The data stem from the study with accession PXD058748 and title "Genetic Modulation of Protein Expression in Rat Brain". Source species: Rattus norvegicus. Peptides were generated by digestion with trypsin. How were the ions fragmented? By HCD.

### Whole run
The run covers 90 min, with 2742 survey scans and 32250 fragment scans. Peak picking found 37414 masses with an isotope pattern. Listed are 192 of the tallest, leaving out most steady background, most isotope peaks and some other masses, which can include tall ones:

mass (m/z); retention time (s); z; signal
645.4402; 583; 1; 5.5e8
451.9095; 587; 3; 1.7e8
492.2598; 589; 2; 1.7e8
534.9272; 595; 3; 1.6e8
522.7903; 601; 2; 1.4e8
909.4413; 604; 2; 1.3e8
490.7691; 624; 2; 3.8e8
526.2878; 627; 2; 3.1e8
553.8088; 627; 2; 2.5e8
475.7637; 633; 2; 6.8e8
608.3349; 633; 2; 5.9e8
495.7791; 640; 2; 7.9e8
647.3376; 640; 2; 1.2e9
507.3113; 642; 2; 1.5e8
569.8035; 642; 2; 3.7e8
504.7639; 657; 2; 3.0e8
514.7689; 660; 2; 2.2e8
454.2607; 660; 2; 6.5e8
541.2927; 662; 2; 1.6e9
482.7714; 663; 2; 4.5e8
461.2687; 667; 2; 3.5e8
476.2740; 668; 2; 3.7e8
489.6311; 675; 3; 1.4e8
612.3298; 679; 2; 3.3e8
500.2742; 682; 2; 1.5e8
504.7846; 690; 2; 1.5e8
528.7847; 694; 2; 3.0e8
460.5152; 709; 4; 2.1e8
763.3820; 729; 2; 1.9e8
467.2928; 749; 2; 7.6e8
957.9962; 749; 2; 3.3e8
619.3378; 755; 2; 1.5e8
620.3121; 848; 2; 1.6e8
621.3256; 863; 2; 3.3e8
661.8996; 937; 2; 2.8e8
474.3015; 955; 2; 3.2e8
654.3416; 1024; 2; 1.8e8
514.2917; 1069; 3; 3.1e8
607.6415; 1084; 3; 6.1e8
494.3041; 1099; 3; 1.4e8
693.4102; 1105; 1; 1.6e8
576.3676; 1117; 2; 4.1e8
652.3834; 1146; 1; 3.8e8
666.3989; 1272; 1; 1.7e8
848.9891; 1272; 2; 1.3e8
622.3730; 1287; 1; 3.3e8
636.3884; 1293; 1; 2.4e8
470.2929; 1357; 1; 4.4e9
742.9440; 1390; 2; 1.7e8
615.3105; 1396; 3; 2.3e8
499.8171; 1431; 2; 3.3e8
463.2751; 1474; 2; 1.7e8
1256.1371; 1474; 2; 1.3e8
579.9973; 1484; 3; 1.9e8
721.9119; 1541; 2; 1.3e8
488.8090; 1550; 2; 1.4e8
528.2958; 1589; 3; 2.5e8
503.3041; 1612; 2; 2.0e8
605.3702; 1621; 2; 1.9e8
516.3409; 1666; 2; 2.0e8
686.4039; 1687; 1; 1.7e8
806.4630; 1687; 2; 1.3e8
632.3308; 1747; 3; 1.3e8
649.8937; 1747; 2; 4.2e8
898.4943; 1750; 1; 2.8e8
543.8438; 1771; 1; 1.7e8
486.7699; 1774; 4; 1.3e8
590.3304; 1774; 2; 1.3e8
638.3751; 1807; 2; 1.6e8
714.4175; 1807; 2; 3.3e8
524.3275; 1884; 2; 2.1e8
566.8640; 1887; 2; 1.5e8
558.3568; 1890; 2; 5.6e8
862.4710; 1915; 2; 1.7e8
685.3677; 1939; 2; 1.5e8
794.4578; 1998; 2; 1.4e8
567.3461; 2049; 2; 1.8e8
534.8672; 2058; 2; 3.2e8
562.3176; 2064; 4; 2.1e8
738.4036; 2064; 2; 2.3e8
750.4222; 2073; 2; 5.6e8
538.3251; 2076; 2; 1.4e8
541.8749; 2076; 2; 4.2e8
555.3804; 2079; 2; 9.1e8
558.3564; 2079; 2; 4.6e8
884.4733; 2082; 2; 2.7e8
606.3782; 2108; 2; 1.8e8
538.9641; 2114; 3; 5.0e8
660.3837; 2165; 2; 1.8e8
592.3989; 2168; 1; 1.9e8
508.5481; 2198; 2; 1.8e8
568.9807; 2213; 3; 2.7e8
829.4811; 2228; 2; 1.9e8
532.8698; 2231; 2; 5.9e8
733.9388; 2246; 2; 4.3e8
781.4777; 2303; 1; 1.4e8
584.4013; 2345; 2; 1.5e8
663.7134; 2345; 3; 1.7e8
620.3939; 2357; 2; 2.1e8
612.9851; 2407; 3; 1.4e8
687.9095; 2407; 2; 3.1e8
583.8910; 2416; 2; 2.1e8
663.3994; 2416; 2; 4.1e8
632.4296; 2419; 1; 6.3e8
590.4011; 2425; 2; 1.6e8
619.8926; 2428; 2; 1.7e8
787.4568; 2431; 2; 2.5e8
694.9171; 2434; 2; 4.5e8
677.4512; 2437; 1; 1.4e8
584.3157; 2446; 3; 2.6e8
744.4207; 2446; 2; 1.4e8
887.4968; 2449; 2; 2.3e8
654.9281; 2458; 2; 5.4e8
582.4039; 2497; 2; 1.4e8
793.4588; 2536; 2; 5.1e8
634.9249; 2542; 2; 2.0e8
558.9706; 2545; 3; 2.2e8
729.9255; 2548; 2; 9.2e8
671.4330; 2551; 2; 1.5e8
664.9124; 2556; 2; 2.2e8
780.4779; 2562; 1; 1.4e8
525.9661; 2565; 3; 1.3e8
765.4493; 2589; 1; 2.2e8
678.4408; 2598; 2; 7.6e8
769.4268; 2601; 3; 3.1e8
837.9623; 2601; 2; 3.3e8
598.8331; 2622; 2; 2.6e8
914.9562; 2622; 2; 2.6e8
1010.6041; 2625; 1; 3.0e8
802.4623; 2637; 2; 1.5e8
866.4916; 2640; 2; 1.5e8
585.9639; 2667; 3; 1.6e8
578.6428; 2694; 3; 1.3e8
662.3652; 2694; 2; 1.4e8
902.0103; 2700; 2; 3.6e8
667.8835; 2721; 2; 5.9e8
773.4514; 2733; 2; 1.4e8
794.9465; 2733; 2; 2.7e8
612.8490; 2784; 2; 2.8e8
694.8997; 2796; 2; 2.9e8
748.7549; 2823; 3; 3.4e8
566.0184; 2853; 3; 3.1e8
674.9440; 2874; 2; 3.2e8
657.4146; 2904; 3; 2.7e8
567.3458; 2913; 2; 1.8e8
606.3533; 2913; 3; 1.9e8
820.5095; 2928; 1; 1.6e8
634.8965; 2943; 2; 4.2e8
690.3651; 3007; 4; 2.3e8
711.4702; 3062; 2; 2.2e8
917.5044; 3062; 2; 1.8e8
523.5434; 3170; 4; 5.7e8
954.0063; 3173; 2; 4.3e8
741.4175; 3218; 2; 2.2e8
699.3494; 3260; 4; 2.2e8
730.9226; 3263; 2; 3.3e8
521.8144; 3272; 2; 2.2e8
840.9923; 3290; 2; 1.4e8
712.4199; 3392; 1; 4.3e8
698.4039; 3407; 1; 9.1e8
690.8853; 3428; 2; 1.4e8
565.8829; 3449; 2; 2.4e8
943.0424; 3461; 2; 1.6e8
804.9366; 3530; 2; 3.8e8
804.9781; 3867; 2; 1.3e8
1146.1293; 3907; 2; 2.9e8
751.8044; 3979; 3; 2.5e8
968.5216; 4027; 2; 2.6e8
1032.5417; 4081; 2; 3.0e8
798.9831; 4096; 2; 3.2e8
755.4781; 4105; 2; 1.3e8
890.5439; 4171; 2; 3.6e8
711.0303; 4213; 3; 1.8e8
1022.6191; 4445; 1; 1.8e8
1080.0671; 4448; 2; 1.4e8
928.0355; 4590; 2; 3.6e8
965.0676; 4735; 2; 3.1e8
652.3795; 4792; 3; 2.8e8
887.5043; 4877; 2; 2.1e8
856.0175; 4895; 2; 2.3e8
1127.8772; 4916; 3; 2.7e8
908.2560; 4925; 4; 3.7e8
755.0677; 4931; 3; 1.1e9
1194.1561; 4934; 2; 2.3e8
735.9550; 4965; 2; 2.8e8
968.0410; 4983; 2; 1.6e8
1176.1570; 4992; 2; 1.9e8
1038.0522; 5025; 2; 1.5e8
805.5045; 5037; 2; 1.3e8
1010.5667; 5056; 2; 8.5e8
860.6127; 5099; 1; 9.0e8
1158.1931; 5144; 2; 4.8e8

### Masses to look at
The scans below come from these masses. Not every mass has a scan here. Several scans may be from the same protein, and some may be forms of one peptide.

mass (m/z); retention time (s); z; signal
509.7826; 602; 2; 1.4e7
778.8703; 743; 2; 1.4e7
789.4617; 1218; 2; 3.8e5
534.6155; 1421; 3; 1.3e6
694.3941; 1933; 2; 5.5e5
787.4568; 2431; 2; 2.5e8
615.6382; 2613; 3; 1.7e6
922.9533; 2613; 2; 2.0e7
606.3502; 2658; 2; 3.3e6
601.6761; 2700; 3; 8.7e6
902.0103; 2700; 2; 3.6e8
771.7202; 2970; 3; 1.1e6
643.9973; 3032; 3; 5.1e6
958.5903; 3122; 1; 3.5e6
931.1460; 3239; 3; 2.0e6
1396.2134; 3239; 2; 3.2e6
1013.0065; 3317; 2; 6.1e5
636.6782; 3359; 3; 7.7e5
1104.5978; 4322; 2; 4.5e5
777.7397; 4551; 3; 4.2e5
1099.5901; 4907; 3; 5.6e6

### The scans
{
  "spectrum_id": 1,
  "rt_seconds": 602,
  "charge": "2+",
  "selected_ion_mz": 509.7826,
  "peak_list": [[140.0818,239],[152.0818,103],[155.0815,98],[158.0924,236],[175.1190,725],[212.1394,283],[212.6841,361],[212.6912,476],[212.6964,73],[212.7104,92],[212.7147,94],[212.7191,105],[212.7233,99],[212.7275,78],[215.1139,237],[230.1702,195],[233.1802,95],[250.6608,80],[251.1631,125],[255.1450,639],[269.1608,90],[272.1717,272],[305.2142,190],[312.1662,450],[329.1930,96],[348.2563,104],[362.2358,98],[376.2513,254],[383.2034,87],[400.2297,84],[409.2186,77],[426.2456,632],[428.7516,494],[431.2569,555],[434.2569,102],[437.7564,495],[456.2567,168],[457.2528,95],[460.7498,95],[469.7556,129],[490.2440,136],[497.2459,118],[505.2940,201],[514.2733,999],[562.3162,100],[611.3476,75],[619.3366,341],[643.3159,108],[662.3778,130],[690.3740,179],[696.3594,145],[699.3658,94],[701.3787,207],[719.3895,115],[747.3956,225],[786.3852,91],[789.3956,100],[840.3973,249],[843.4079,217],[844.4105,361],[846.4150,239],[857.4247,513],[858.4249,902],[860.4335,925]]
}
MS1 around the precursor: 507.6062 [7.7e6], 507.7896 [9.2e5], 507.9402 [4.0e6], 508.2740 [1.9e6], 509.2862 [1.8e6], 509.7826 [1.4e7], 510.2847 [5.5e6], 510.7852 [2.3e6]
Fragment assignments: y1 175.1190, y2 272.1717, y3 329.1930, y4 400.2297, y5 457.2528, y6 514.2733, y7 643.3159, b1 376.2513, b2 505.2940, b3 562.3162, b4 619.3366, b5 690.3740, b6 747.3956, y1-NH3 158.0924, y2-NH3 255.1450, y3-NH3 312.1662, y4-NH3 383.2034, y6-NH3 497.2459, a1 348.2563, a5 662.3778, tag ion 305.2142
Possible sequences:
1) (tmtpro)-AEGGAGPR (prob. 98%)
Source protein: MAP kinase-activating death domain protein (Madd, O08873)

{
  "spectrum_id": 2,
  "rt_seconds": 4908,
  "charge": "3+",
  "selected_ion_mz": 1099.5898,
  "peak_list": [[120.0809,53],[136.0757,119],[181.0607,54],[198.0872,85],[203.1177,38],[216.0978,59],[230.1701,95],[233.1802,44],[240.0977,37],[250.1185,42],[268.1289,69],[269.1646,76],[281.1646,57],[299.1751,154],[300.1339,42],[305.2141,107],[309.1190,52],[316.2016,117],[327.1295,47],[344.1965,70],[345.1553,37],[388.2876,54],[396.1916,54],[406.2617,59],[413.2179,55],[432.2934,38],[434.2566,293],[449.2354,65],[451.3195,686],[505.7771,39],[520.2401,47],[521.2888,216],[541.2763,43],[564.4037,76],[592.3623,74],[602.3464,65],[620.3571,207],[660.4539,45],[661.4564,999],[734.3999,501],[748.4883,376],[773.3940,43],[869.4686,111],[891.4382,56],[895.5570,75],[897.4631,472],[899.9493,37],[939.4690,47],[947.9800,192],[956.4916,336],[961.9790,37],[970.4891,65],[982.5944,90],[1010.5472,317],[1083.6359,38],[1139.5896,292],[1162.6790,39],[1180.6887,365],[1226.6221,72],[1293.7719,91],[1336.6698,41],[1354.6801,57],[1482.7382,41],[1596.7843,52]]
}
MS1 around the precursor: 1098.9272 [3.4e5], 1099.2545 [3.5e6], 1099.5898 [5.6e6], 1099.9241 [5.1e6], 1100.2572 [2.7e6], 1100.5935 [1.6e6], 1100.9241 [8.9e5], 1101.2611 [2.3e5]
Fragment assignments: y1 451.3195, y2 564.4037, y3 661.4564, y4 748.4883, y5 895.5570, y6 982.5944, y7 1083.6359, y8 1180.6887, y9 1293.7719, b1 434.2566, b2 521.2888, b3 620.3571, b4 734.3999, b5 897.4631, b6 1010.5472, b7 1139.5896, b8 1226.6221, b9 1354.6801, b10 1482.7382, b11 1596.7843, y8-H2O 1162.6790, b3-H2O 602.3464, b9-H2O 1336.6698, a1 406.2617, a3 592.3623, a5 869.4686, internal SQ-H2O 198.0872, internal SQ 216.0978, internal NYLE 520.2401, Imm-F 120.0809, Imm-Y 136.0757, tag ion 305.2141
Possible sequences:
1) (tmtpro)-ESVNYLESQQNM(ox)FLIPTSFSPLK(tmtpro) (prob. 90%)
Source protein: Nipsnap homolog 3A (C. elegans) (Nipsnap3b, A0A8I6G695)

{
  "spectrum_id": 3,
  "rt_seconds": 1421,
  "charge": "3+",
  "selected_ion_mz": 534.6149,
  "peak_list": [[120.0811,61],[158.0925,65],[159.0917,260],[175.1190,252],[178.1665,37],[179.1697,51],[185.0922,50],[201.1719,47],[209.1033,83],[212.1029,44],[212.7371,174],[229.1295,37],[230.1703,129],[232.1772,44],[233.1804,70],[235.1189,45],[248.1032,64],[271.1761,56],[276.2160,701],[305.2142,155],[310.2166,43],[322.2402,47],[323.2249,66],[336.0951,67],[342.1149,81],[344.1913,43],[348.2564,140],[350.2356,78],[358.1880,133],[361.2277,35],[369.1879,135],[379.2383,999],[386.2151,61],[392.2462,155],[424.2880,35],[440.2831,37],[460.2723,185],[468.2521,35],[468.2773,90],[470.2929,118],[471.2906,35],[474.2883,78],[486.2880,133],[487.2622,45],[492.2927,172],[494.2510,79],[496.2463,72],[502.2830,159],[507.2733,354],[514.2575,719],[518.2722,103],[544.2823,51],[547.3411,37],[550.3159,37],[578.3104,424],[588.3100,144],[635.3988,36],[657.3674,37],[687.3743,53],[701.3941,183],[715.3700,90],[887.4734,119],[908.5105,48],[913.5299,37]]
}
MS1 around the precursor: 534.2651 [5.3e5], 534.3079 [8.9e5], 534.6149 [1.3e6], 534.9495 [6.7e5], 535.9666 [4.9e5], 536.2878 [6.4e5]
Fragment assignments: y1 175.1190, y3 386.2151, y4 487.2622, y5 588.3100, y6 701.3941, y7 887.4734, b1 392.2462, b2 507.2733, b3 578.3104, b4 715.3700, b4 2+ 358.1880, y1-NH3 158.0925, y3-NH3 369.1879, a3 550.3159, a4 687.3743, Imm-W 159.0917, tag ion 305.2142
Possible sequences:
1) (tmtpro)-SDAHWITTPNR (prob. 99%)
Source protein: Gamma-aminobutyric acid receptor subunit gamma-1 (Gabrg1, P23574)

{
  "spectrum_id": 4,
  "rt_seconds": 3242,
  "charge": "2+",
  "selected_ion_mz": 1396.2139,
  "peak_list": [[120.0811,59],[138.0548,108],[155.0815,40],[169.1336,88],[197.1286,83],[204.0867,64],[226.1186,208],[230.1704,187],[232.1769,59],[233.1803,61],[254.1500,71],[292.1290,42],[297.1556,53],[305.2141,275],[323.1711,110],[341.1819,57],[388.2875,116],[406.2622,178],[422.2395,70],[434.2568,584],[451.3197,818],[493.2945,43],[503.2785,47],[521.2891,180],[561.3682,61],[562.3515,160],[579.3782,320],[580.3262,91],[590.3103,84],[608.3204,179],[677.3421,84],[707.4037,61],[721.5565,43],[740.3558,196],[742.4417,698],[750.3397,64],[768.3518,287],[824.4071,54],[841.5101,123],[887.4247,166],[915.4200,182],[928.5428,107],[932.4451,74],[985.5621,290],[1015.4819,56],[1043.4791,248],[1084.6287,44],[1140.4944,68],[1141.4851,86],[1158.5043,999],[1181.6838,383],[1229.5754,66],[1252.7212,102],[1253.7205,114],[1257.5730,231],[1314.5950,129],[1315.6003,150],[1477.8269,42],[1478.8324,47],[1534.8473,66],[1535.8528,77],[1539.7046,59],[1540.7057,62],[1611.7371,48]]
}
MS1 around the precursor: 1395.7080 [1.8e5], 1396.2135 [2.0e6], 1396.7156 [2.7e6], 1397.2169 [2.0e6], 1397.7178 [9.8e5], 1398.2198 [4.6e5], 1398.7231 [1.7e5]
Fragment assignments: y1 451.3197, y2 579.3782, y3 742.4417, y4 841.5101, y5 928.5428, y6 985.5621, y7 1084.6287, y8 1181.6838, y9 1252.7212, y11 1477.8269, y12 1534.8473, b1 434.2568, b2 521.2891, b3 608.3204, b4 768.3518, b5 915.4200, b6 1043.4791, b7 1158.5043, b8 1257.5730, b9 1314.5950, b11 1539.7046, y2-H2O 561.3682, y2-NH3 562.3515, b2-H2O 503.2785, b3-H2O 590.3103, b4-H2O 750.3397, b7-H2O 1140.4944, b7-NH3 1141.4851, a1 406.2622, a2 493.2945, a3 580.3262, a4 740.3558, a5 887.4247, a6 1015.4819, a8 1229.5754, internal GP 155.0815, internal PV-CO 169.1336, internal PV 197.1286, internal PQ 226.1186, internal VGP 254.1500, internal YQ 292.1290, internal PQA 297.1556, internal PVGS 341.1819, Imm-F 120.0811, tag ion 305.2141, y9 13C 1253.7205, b9 13C 1315.6003, y11 13C 1478.8324, y12 13C 1535.8528, b11 13C 1540.7057
Possible sequences:
1) (tmtpro)-ESSC(cam)FQDVGPQAPVGSVYQK(tmtpro) (prob. 99%)
Source protein: Drebrin-like protein (Dbnl, Q9JHL4)

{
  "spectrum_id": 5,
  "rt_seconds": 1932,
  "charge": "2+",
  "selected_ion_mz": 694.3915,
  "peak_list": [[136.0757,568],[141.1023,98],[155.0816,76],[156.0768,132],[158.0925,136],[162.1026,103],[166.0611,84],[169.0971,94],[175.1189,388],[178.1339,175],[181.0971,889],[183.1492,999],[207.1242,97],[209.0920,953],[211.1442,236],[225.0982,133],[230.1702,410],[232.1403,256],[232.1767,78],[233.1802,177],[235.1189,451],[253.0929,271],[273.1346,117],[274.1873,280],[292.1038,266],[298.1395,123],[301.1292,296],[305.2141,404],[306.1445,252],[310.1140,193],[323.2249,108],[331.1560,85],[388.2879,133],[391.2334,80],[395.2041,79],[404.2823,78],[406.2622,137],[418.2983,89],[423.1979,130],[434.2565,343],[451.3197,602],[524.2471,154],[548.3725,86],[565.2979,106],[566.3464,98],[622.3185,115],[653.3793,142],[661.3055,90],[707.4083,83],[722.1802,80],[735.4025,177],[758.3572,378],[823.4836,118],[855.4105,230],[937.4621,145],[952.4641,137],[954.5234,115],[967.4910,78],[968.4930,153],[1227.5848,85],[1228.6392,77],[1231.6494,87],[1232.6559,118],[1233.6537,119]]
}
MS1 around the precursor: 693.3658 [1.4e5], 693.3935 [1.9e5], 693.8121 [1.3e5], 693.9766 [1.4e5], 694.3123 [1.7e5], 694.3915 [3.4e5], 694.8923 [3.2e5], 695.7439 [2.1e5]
Fragment assignments: y1 451.3197, y2 566.3464, y3 653.3793, y5 823.4836, y6 954.5234, b1 434.2565, b2 565.2979, b3 622.3185, b4 735.4025, b6 937.4621, a1 406.2622, a4 707.4083, tag ion 305.2141
Possible sequences:
1) (tmtpro)-EMGLSDK(tmtpro) (prob. 98%)
Source protein: Multiple PDZ domain protein (Mpdz, O55164)

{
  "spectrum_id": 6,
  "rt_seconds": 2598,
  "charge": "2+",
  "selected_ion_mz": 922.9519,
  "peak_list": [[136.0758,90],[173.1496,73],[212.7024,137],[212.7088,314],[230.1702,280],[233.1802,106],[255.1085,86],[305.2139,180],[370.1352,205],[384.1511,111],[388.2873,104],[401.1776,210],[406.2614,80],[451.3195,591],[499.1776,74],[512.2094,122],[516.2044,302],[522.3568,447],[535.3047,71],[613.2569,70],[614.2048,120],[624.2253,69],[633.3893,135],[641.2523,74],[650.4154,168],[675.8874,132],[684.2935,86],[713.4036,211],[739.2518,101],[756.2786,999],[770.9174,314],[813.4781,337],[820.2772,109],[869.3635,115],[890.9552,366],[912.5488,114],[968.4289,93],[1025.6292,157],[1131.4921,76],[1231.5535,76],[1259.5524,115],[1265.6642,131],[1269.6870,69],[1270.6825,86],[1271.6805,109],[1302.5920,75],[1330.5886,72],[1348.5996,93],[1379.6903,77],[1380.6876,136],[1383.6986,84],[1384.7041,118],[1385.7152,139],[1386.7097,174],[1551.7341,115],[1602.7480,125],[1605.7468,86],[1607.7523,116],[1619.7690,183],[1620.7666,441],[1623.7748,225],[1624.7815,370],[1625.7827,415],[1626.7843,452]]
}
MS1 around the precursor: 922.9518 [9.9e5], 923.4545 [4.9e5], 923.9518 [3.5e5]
Fragment assignments: y1 451.3195, y2 522.3568, y3 650.4154, y4 813.4781, y5 912.5488, y6 1025.6292, y9 2+ 713.4036, y10 2+ 770.9174, b6 820.2772, y3-NH3 633.3893, b4-CH4SO 512.2094, b5-CH4SO 641.2523, b6-CH4SO 756.2786, b7-CH4SO 869.3635, b8-CH4SO 968.4289, b9-CH4SO 1131.4921, b10-CH4SO 1259.5524, b11-CH4SO 1330.5886, precursor-CH4SO 2+ 890.9552, internal DRE 401.1776, internal DDRE 516.2044, Imm-Y 136.0758, tag ion 305.2139
Possible sequences:
1) (ac)-M(ox)DDREDLVYQAK(tmtpro) (prob. 99%)
Source protein: 14-3-3 protein epsilon (Ywhae, P62260)

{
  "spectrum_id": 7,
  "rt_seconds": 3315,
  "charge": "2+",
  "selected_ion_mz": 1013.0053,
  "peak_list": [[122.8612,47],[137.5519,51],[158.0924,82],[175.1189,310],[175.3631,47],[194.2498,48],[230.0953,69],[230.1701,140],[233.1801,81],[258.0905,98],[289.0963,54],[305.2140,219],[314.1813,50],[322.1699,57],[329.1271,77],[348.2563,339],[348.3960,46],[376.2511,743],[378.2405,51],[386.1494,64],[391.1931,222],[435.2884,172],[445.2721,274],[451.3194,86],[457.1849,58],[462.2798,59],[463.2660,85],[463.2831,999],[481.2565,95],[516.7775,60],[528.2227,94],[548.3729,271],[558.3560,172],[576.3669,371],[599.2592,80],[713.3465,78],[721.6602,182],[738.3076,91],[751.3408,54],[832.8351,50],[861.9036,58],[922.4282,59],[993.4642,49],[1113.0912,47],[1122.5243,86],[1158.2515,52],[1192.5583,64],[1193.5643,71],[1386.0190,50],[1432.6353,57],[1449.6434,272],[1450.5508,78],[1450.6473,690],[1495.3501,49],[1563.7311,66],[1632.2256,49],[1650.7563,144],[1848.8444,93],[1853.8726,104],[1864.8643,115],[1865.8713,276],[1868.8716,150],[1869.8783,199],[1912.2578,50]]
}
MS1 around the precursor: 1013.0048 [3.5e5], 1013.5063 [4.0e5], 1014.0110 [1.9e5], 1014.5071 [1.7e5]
Fragment assignments: y1 175.1189, y3 391.1931, y6 738.3076, y8 922.4282, y9 993.4642, y12 1192.5583, y14 1449.6434, b1 376.2511, b2 463.2831, b3 576.3669, y1-NH3 158.0924, b2-H2O 445.2721, b3-H2O 558.3560, a1 348.2563, a2 435.2884, a3 548.3729, internal PC(cam)-CO 230.0953, internal PC(cam) 258.0905, internal C(cam)AG 289.0963, internal PC(cam)A 329.1271, internal PC(cam)AG 386.1494, internal PC(cam)AGA 457.1849, internal PC(cam)AGAA 528.2227, tag ion 305.2140, y12 13C 1193.5643
Possible sequences:
1) (tmtpro)-ASLPC(cam)AGAAALSMESER (prob. 99%)
Source protein: Cysteine protease ATG4B (Atg4b, A0A0G2QC33)

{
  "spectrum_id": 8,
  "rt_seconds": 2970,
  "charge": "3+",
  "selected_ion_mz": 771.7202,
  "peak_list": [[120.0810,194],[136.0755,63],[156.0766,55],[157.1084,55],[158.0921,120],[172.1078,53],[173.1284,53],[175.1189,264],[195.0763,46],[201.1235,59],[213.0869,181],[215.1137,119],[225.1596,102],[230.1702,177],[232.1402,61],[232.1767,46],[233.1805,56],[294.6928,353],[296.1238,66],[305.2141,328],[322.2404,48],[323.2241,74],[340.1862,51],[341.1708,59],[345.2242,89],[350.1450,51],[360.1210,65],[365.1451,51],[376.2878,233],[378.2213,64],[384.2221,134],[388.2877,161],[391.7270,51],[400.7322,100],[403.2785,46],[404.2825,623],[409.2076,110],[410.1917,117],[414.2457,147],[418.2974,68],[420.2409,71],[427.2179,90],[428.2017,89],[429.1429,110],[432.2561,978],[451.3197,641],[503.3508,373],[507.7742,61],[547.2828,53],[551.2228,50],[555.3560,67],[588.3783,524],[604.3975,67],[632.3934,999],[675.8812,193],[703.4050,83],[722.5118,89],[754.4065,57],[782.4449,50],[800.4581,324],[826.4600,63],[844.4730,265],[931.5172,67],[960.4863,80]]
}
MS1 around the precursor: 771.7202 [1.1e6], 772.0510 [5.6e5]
Fragment assignments: y1 451.3197, y2 588.3783, y2 2+ 294.6928, y3 703.4050, y4 800.4581, y4 2+ 400.7322, y5 960.4863, b1 404.2825, b2 503.3508, b3 632.3934, b5 844.4730, y4-H2O 782.4449, y4-H2O 2+ 391.7270, b5-H2O 826.4600, a1 376.2878, a3 604.3975, internal PD 213.0869, internal PDH 350.1450, internal PDM(ox) 360.1210, Imm-F 120.0810, tag ion 305.2141
Possible sequences:
1) (tmtpro)-VVEPDM(ox)SAGFC(cam)PDHK(tmtpro) (prob. 99%)
Source protein: Ryanodine receptor 2 (Ryr2, B0LPN4)

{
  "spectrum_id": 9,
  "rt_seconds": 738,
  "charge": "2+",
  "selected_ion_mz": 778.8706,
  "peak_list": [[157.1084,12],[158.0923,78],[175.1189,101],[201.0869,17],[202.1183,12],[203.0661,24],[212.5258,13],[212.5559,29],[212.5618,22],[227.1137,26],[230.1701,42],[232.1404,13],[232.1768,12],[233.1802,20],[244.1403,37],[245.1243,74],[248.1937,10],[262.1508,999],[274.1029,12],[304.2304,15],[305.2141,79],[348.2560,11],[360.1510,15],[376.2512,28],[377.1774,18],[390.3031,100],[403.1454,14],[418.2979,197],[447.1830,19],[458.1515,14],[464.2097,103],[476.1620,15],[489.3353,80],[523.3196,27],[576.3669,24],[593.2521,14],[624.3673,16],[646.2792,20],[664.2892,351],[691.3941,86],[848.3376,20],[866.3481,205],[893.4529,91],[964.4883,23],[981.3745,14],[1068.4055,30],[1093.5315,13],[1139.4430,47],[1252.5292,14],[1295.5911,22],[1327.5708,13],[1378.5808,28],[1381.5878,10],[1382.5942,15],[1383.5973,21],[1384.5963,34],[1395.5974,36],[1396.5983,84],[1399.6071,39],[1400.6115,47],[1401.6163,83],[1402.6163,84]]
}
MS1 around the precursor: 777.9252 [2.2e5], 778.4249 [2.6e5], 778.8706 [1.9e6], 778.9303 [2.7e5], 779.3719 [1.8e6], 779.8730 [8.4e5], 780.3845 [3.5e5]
Fragment assignments: y1 175.1189, y2 262.1508, y3 377.1774, y4 464.2097, y5 593.2521, y6 664.2892, y8 866.3481, y9 981.3745, y10 1068.4055, y11 1139.4430, b1 418.2979, b2 489.3353, b3 576.3669, b4 691.3941, b6 893.4529, b7 964.4883, b8 1093.5315, b10 1295.5911, y1-H2O 157.1084, y1-NH3 158.0923, y2-H2O 244.1403, y2-NH3 245.1243, y3-NH3 360.1510, y4-NH3 447.1830, y6-H2O 646.2792, y8-H2O 848.3376, a1 390.3031, internal AE 201.0869, internal SD 203.0661, internal ASD 274.1029, internal SDAE 403.1454, tag ion 305.2141
Possible sequences:
1) (tmtpro)-LASDSDAESDSR (prob. 99%)
Source protein: MAP kinase-activating death domain protein (Madd, O08873)

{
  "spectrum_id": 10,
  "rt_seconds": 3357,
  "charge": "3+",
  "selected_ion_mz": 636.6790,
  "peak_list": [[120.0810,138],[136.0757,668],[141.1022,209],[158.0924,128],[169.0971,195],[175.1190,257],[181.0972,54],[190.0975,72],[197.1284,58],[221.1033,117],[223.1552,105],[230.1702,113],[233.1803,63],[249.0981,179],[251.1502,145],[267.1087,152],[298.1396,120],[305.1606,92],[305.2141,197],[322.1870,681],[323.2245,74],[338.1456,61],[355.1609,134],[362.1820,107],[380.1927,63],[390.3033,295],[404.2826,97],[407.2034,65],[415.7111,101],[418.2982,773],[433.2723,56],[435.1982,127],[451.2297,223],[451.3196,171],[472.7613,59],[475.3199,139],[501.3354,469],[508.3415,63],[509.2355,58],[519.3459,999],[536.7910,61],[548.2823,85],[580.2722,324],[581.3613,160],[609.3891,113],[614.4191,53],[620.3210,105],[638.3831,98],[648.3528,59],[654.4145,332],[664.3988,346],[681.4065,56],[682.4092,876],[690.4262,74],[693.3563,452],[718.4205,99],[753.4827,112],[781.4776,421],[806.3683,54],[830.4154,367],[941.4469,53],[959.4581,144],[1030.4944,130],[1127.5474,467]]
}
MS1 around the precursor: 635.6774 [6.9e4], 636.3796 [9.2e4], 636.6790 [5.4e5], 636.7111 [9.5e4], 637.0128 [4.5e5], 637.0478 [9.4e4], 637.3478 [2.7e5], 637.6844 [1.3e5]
Fragment assignments: y1 175.1190, y2 322.1870, y3 451.2297, y4 580.2722, y5 693.3563, y6 830.4154, y6 2+ 415.7111, y7 959.4581, y8 1030.4944, y9 1127.5474, b1 418.2982, b2 519.3459, b3 682.4092, b4 781.4776, y1-NH3 158.0924, y2-NH3 305.1606, y7-H2O 941.4469, b2-H2O 501.3354, b3-H2O 664.3988, a1 390.3033, a3 654.4145, a4 753.4827, internal PA-CO 141.1022, internal PA 169.0971, internal VP 197.1284, internal HL-CO 223.1552, internal EH-H2O 249.0981, internal HL 251.1502, internal EH 267.1087, internal PAE 298.1396, internal AEH 338.1456, internal EHL-H2O 362.1820, internal EHL 380.1927, internal PAEH 435.1982, internal EHLE 509.2355, internal PAEHL 548.2823, Imm-F 120.0810, Imm-Y 136.0757, tag ion 305.2141
Possible sequences:
1) (tmtpro)-ITYVPAEHLEEFR (prob. 99%)
Source protein: Multiple PDZ domain protein (Mpdz, O55164)

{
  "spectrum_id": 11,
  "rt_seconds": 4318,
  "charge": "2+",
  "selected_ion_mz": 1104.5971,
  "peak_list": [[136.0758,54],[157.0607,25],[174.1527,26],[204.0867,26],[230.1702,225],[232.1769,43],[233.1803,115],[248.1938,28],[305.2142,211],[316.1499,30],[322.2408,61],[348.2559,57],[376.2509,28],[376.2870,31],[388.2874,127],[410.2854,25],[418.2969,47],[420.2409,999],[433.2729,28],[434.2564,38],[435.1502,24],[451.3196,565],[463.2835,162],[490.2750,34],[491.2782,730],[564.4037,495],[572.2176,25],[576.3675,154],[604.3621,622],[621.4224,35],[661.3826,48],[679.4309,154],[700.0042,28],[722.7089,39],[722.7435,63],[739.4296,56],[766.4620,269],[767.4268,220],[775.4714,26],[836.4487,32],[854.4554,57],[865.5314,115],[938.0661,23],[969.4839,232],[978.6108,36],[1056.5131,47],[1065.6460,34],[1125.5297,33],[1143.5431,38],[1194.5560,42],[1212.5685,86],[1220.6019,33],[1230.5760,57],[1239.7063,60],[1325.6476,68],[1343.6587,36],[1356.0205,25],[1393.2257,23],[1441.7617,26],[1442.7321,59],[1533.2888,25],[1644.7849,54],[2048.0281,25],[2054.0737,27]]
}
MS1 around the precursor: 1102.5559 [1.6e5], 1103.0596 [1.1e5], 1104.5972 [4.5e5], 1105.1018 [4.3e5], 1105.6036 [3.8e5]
Fragment assignments: y1 451.3196, y2 564.4037, y3 679.4309, y4 766.4620, y5 865.5314, y6 978.6108, y7 1065.6460, y9 1239.7063, y11 1441.7617, b1 420.2409, b2 491.2782, b3 604.3621, b4 767.4268, b5 854.4554, b6 969.4839, b7 1056.5131, b8 1143.5431, b9 1230.5760, b10 1343.6587, b11 1442.7321, b13 1644.7849, b5-H2O 836.4487, b8-H2O 1125.5297, b9-H2O 1212.5685, b10-H2O 1325.6476, a2 463.2835, a3 576.3675, a4 739.4296, internal SDL 316.1499, Imm-Y 136.0758, tag ion 305.2142
Possible sequences:
1) (tmtpro)-DAIYSDSSSLVSDLK(tmtpro) (prob. 99%)
Source protein: RCR-type E3 ubiquitin transferase (Mycbp2, A0A8I6A2N3)

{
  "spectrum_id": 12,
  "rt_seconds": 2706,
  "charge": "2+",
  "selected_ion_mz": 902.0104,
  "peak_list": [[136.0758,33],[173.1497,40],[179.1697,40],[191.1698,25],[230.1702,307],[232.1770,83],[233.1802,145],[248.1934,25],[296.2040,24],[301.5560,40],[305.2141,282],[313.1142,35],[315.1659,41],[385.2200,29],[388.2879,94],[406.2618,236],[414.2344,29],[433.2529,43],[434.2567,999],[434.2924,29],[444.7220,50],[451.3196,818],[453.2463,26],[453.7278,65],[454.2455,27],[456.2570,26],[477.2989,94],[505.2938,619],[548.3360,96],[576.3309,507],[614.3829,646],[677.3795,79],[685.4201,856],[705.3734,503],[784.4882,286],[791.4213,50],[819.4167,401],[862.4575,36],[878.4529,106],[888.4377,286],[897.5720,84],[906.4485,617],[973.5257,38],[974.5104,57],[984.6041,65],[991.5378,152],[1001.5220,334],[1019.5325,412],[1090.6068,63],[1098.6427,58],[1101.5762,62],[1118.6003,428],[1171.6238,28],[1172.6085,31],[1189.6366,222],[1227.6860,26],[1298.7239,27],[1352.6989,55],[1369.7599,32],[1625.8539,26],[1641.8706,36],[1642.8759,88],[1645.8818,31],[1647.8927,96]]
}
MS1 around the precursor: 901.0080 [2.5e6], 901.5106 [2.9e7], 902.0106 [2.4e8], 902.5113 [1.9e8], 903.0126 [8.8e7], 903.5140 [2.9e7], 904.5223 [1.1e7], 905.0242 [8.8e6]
Fragment assignments: y1 451.3196, y2 614.3829, y3 685.4201, y4 784.4882, y5 897.5720, y6 984.6041, y7 1098.6427, y8 1227.6860, y9 1298.7239, y10 1369.7599, b1 434.2567, b2 505.2938, b3 576.3309, b4 705.3734, b5 819.4167, b6 906.4485, b7 1019.5325, b8 1118.6003, b9 1189.6366, b10 1352.6989, y1-NH3 434.2924, b6-H2O 888.4377, b7-H2O 1001.5220, b8-NH3 1101.5762, b9-H2O 1171.6238, b9-NH3 1172.6085, a1 406.2618, a2 477.2989, a3 548.3360, a4 677.3795, a5 791.4213, a6 878.4529, a7 991.5378, a8 1090.6068, internal NSL 315.1659, internal NSLV 414.2344, Imm-Y 136.0758, tag ion 305.2141
Possible sequences:
1) (tmtpro)-EAAENSLVAYK(tmtpro) (prob. 99%)
Source protein: 14-3-3 protein epsilon (Ywhae, P62260)

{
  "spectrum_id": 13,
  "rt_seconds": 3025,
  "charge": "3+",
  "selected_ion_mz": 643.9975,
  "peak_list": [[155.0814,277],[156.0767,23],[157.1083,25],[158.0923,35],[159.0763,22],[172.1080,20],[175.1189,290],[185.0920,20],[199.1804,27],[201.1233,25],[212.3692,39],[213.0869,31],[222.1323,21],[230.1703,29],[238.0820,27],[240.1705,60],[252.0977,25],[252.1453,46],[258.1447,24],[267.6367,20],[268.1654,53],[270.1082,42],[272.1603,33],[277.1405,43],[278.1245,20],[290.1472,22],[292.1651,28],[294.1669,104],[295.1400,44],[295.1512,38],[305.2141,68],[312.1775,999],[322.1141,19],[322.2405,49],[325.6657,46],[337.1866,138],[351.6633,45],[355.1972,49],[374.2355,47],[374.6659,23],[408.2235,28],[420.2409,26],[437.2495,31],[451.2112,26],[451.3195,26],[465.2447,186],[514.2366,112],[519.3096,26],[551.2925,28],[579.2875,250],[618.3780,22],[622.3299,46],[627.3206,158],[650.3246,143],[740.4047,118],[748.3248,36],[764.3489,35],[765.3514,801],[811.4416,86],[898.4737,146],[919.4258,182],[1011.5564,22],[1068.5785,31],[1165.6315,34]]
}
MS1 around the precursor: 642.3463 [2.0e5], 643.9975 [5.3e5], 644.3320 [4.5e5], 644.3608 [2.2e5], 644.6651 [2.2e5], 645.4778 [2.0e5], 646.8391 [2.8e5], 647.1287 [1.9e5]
Fragment assignments: y1 175.1189, y2 312.1775, y4 514.2366, y5 627.3206, y6 740.4047, y7 811.4416, y8 898.4737, y9 1011.5564, y10 1068.5785, y11 1165.6315, b1 465.2447, b2 579.2875, b3 650.3246, b4 765.3514, b6 919.4258, y1-H2O 157.1083, y1-NH3 158.0923, y2-H2O 294.1669, y2-NH3 295.1512, b4-NH3 748.3248, a1 437.2495, a2 551.2925, a3 622.3299, internal PG 155.0814, internal SA 159.0763, internal DP-CO 185.0920, internal LS 201.1233, internal DP 213.0869, internal GLS 258.1447, internal PGL 268.1654, internal DPG 270.1082, internal LSA 272.1603, internal PGLS 355.1972, tag ion 305.2141
Possible sequences:
1) (tmtpro)-C(cam)NADPGLSALLSDHR (prob. 99%)
Source protein: Hemopexin (Hpx, P20059)

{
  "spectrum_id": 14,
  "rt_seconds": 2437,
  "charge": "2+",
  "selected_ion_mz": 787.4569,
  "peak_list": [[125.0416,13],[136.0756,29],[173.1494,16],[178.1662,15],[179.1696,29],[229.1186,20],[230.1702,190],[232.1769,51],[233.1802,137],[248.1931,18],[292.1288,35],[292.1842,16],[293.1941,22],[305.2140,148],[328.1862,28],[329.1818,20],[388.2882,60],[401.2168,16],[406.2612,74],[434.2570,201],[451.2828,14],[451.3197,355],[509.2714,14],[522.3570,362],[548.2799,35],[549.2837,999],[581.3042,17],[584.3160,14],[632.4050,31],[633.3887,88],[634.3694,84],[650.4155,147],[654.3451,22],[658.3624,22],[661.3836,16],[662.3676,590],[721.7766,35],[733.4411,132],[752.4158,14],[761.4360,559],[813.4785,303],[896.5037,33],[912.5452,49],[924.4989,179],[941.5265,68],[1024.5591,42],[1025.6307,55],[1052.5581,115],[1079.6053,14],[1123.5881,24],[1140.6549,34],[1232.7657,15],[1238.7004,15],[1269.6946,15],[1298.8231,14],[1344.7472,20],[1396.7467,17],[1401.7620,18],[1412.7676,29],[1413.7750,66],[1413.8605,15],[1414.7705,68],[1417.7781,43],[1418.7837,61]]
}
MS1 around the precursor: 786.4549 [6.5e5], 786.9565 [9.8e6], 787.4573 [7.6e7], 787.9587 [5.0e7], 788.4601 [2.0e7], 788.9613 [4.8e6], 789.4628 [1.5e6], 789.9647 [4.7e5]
Against scan 6, the neutral mass is about 270.99 Da lighter. The peaks in common include scan 6's y1, y2, y3, y4, y5 and y6. Shifted by that mass: scan 6's b6 to 549.2837 (b2 here).
Fragment assignments: y1 451.3197, y2 522.3570, y3 650.4155, y4 813.4785, y5 912.5452, y6 1025.6307, y7 1140.6549, b1 434.2570, b2 549.2837, b3 662.3676, b4 761.4360, b5 924.4989, b6 1052.5581, b7 1123.5881, y3-H2O 632.4050, y3-NH3 633.3887, a1 406.2612, a3 634.3694, a4 733.4411, a5 896.5037, a6 1024.5591, internal DL 229.1186, internal YQ 292.1288, internal DLV 328.1862, Imm-Y 136.0756, tag ion 305.2140
Possible sequences:
1) (tmtpro)-EDLVYQAK(tmtpro) (prob. 99%)
Source protein: 14-3-3 protein epsilon (Ywhae, P62260)

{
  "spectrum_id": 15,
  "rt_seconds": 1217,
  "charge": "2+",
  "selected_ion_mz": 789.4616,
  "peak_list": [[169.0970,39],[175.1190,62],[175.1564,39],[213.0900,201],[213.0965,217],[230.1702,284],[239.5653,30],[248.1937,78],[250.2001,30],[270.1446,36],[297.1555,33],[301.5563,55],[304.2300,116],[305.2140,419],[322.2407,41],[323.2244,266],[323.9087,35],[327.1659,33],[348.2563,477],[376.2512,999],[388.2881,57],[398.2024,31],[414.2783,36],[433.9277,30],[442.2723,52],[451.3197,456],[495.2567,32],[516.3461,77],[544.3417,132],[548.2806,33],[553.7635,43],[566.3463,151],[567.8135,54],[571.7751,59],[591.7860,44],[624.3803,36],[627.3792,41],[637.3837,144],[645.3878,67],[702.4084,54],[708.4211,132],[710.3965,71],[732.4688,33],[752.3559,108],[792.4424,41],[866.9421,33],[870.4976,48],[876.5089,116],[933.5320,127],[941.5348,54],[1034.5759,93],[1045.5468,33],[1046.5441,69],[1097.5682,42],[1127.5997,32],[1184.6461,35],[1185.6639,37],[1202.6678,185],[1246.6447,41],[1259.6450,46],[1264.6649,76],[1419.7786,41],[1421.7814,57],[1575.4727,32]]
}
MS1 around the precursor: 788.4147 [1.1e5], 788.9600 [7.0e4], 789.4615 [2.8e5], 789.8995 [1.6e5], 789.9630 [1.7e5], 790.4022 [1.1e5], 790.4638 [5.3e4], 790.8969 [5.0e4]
Fragment assignments: y1 451.3197, y2 566.3463, y3 637.3837, y4 708.4211, y6 876.5089, y7 933.5320, y8 1034.5759, y10 1202.6678, b1 376.2512, b3 544.3417, b4 645.3878, b5 702.4084, b7 870.4976, b8 941.5348, b10 1127.5997, b4-H2O 627.3792, a1 348.2563, a3 516.3461, internal PA 169.0970, internal PAT 270.1446, internal GPAA 297.1555, internal PATG 327.1659, internal PATGPA 495.2567, tag ion 305.2140
Possible sequences:
1) (tmtpro)-APATGPAAADK(tmtpro) (prob. 99%)
Source protein: Potassium/sodium hyperpolarization-activated cyclic nucleotide-gated channel 1 (Hcn1, Q9JKB0)

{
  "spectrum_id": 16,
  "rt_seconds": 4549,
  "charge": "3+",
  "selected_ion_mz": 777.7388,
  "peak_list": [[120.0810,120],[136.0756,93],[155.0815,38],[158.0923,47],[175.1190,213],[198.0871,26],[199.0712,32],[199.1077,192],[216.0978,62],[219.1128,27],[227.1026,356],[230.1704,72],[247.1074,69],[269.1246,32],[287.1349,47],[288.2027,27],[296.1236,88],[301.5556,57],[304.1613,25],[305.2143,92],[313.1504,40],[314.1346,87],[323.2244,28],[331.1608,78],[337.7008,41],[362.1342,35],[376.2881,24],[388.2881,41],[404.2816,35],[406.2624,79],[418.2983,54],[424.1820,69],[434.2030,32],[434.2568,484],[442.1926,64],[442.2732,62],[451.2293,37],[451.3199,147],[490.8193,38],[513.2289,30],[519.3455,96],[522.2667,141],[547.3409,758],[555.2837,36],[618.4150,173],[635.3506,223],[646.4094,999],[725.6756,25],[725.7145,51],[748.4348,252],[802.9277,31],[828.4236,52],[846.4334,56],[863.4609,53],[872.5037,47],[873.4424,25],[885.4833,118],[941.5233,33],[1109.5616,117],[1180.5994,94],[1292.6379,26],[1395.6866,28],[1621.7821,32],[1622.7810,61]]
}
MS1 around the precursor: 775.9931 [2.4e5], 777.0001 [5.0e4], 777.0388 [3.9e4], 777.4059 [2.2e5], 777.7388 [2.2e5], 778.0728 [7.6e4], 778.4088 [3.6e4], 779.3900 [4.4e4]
Fragment assignments: y1 175.1190, y2 304.1613, y3 451.2293, y4 522.2667, y5 635.3506, y6 748.4348, y7 863.4609, b1 434.2568, b2 547.3409, b3 646.4094, b5 872.5037, y1-NH3 158.0923, y2-NH3 287.1349, y3-NH3 434.2030, y7-NH3 846.4334, y9-CH4SO 1109.5616, y10-CH4SO 1180.5994, y12-CH4SO 1395.6866, y14-CH4SO 1621.7821, b6-H2O 941.5233, a1 406.2624, a2 519.3455, a3 618.4150, internal SQ-H2O 198.0871, internal PE-CO 199.1077, internal SQ 216.0978, internal AF 219.1128, internal PE 227.1026, internal PES-H2O 296.1236, internal PES 314.1346, internal PESQ 442.1926, internal PESQA 513.2289, Imm-F 120.0810, Imm-Y 136.0756, tag ion 305.2143, y14-CH4SO 13C 1622.7810
Possible sequences:
1) (tmtpro)-ELVPESQAYM(ox)DLLAFER (prob. 90%)
Source protein: SWI/SNF related, matrix associated, actin dependent regulator of chromatin, subfamily d, member 1 (Smarcd1, D3ZBS9)

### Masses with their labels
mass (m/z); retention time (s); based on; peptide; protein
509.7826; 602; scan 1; (tmtpro)-AEGGAGPR; Madd
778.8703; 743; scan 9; (tmtpro)-LASDSDAESDSR; Madd
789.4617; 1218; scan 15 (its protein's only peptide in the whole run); (tmtpro)-APATGPAAADK(tmtpro); Hcn1 (rests on one peptide)
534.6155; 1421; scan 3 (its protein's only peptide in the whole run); (tmtpro)-SDAHWITTPNR; Gabrg1 (rests on one peptide)
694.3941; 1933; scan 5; (tmtpro)-EMGLSDK(tmtpro); Mpdz
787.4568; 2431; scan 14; (tmtpro)-EDLVYQAK(tmtpro); Ywhae
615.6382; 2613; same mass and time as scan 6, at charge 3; (ac)-M(ox)DDREDLVYQAK(tmtpro); Ywhae
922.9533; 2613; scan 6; (ac)-M(ox)DDREDLVYQAK(tmtpro); Ywhae
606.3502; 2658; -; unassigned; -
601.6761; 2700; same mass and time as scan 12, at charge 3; (tmtpro)-EAAENSLVAYK(tmtpro); Ywhae
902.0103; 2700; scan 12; (tmtpro)-EAAENSLVAYK(tmtpro); Ywhae
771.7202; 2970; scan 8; (tmtpro)-VVEPDM(ox)SAGFC(cam)PDHK(tmtpro); Ryr2
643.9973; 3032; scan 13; (tmtpro)-C(cam)NADPGLSALLSDHR; Hpx
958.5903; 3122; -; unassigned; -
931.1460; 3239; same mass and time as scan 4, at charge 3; (tmtpro)-ESSC(cam)FQDVGPQAPVGSVYQK(tmtpro); Dbnl
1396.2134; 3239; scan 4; (tmtpro)-ESSC(cam)FQDVGPQAPVGSVYQK(tmtpro); Dbnl
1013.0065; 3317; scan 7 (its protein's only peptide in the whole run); (tmtpro)-ASLPC(cam)AGAAALSMESER; Atg4b (rests on one peptide)
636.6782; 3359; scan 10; (tmtpro)-ITYVPAEHLEEFR; Mpdz
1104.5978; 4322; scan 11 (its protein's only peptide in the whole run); (tmtpro)-DAIYSDSSSLVSDLK(tmtpro); Mycbp2 (rests on one peptide)
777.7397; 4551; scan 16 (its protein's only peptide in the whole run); (tmtpro)-ELVPESQAYM(ox)DLLAFER; Smarcd1 (rests on one peptide)
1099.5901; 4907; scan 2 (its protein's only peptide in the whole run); (tmtpro)-ESVNYLESQQNM(ox)FLIPTSFSPLK(tmtpro); Nipsnap3b (rests on one peptide)

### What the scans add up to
- Scans 1 and 9: 2 peptides of MAP kinase-activating death domain protein (Madd, O08873). These scans cover residues 109-116 and 815-826 of its 1602 residues.
- Scans 5 and 10: 2 peptides of Multiple PDZ domain protein (Mpdz, O55164). These scans cover residues 804-810 and 1073-1085 of its 2054 residues.
- Scans 6, 12 and 14: 3 peptides of 14-3-3 protein epsilon (Ywhae, P62260). These scans cover residues 1-12 and 143-153 of its 255 residues.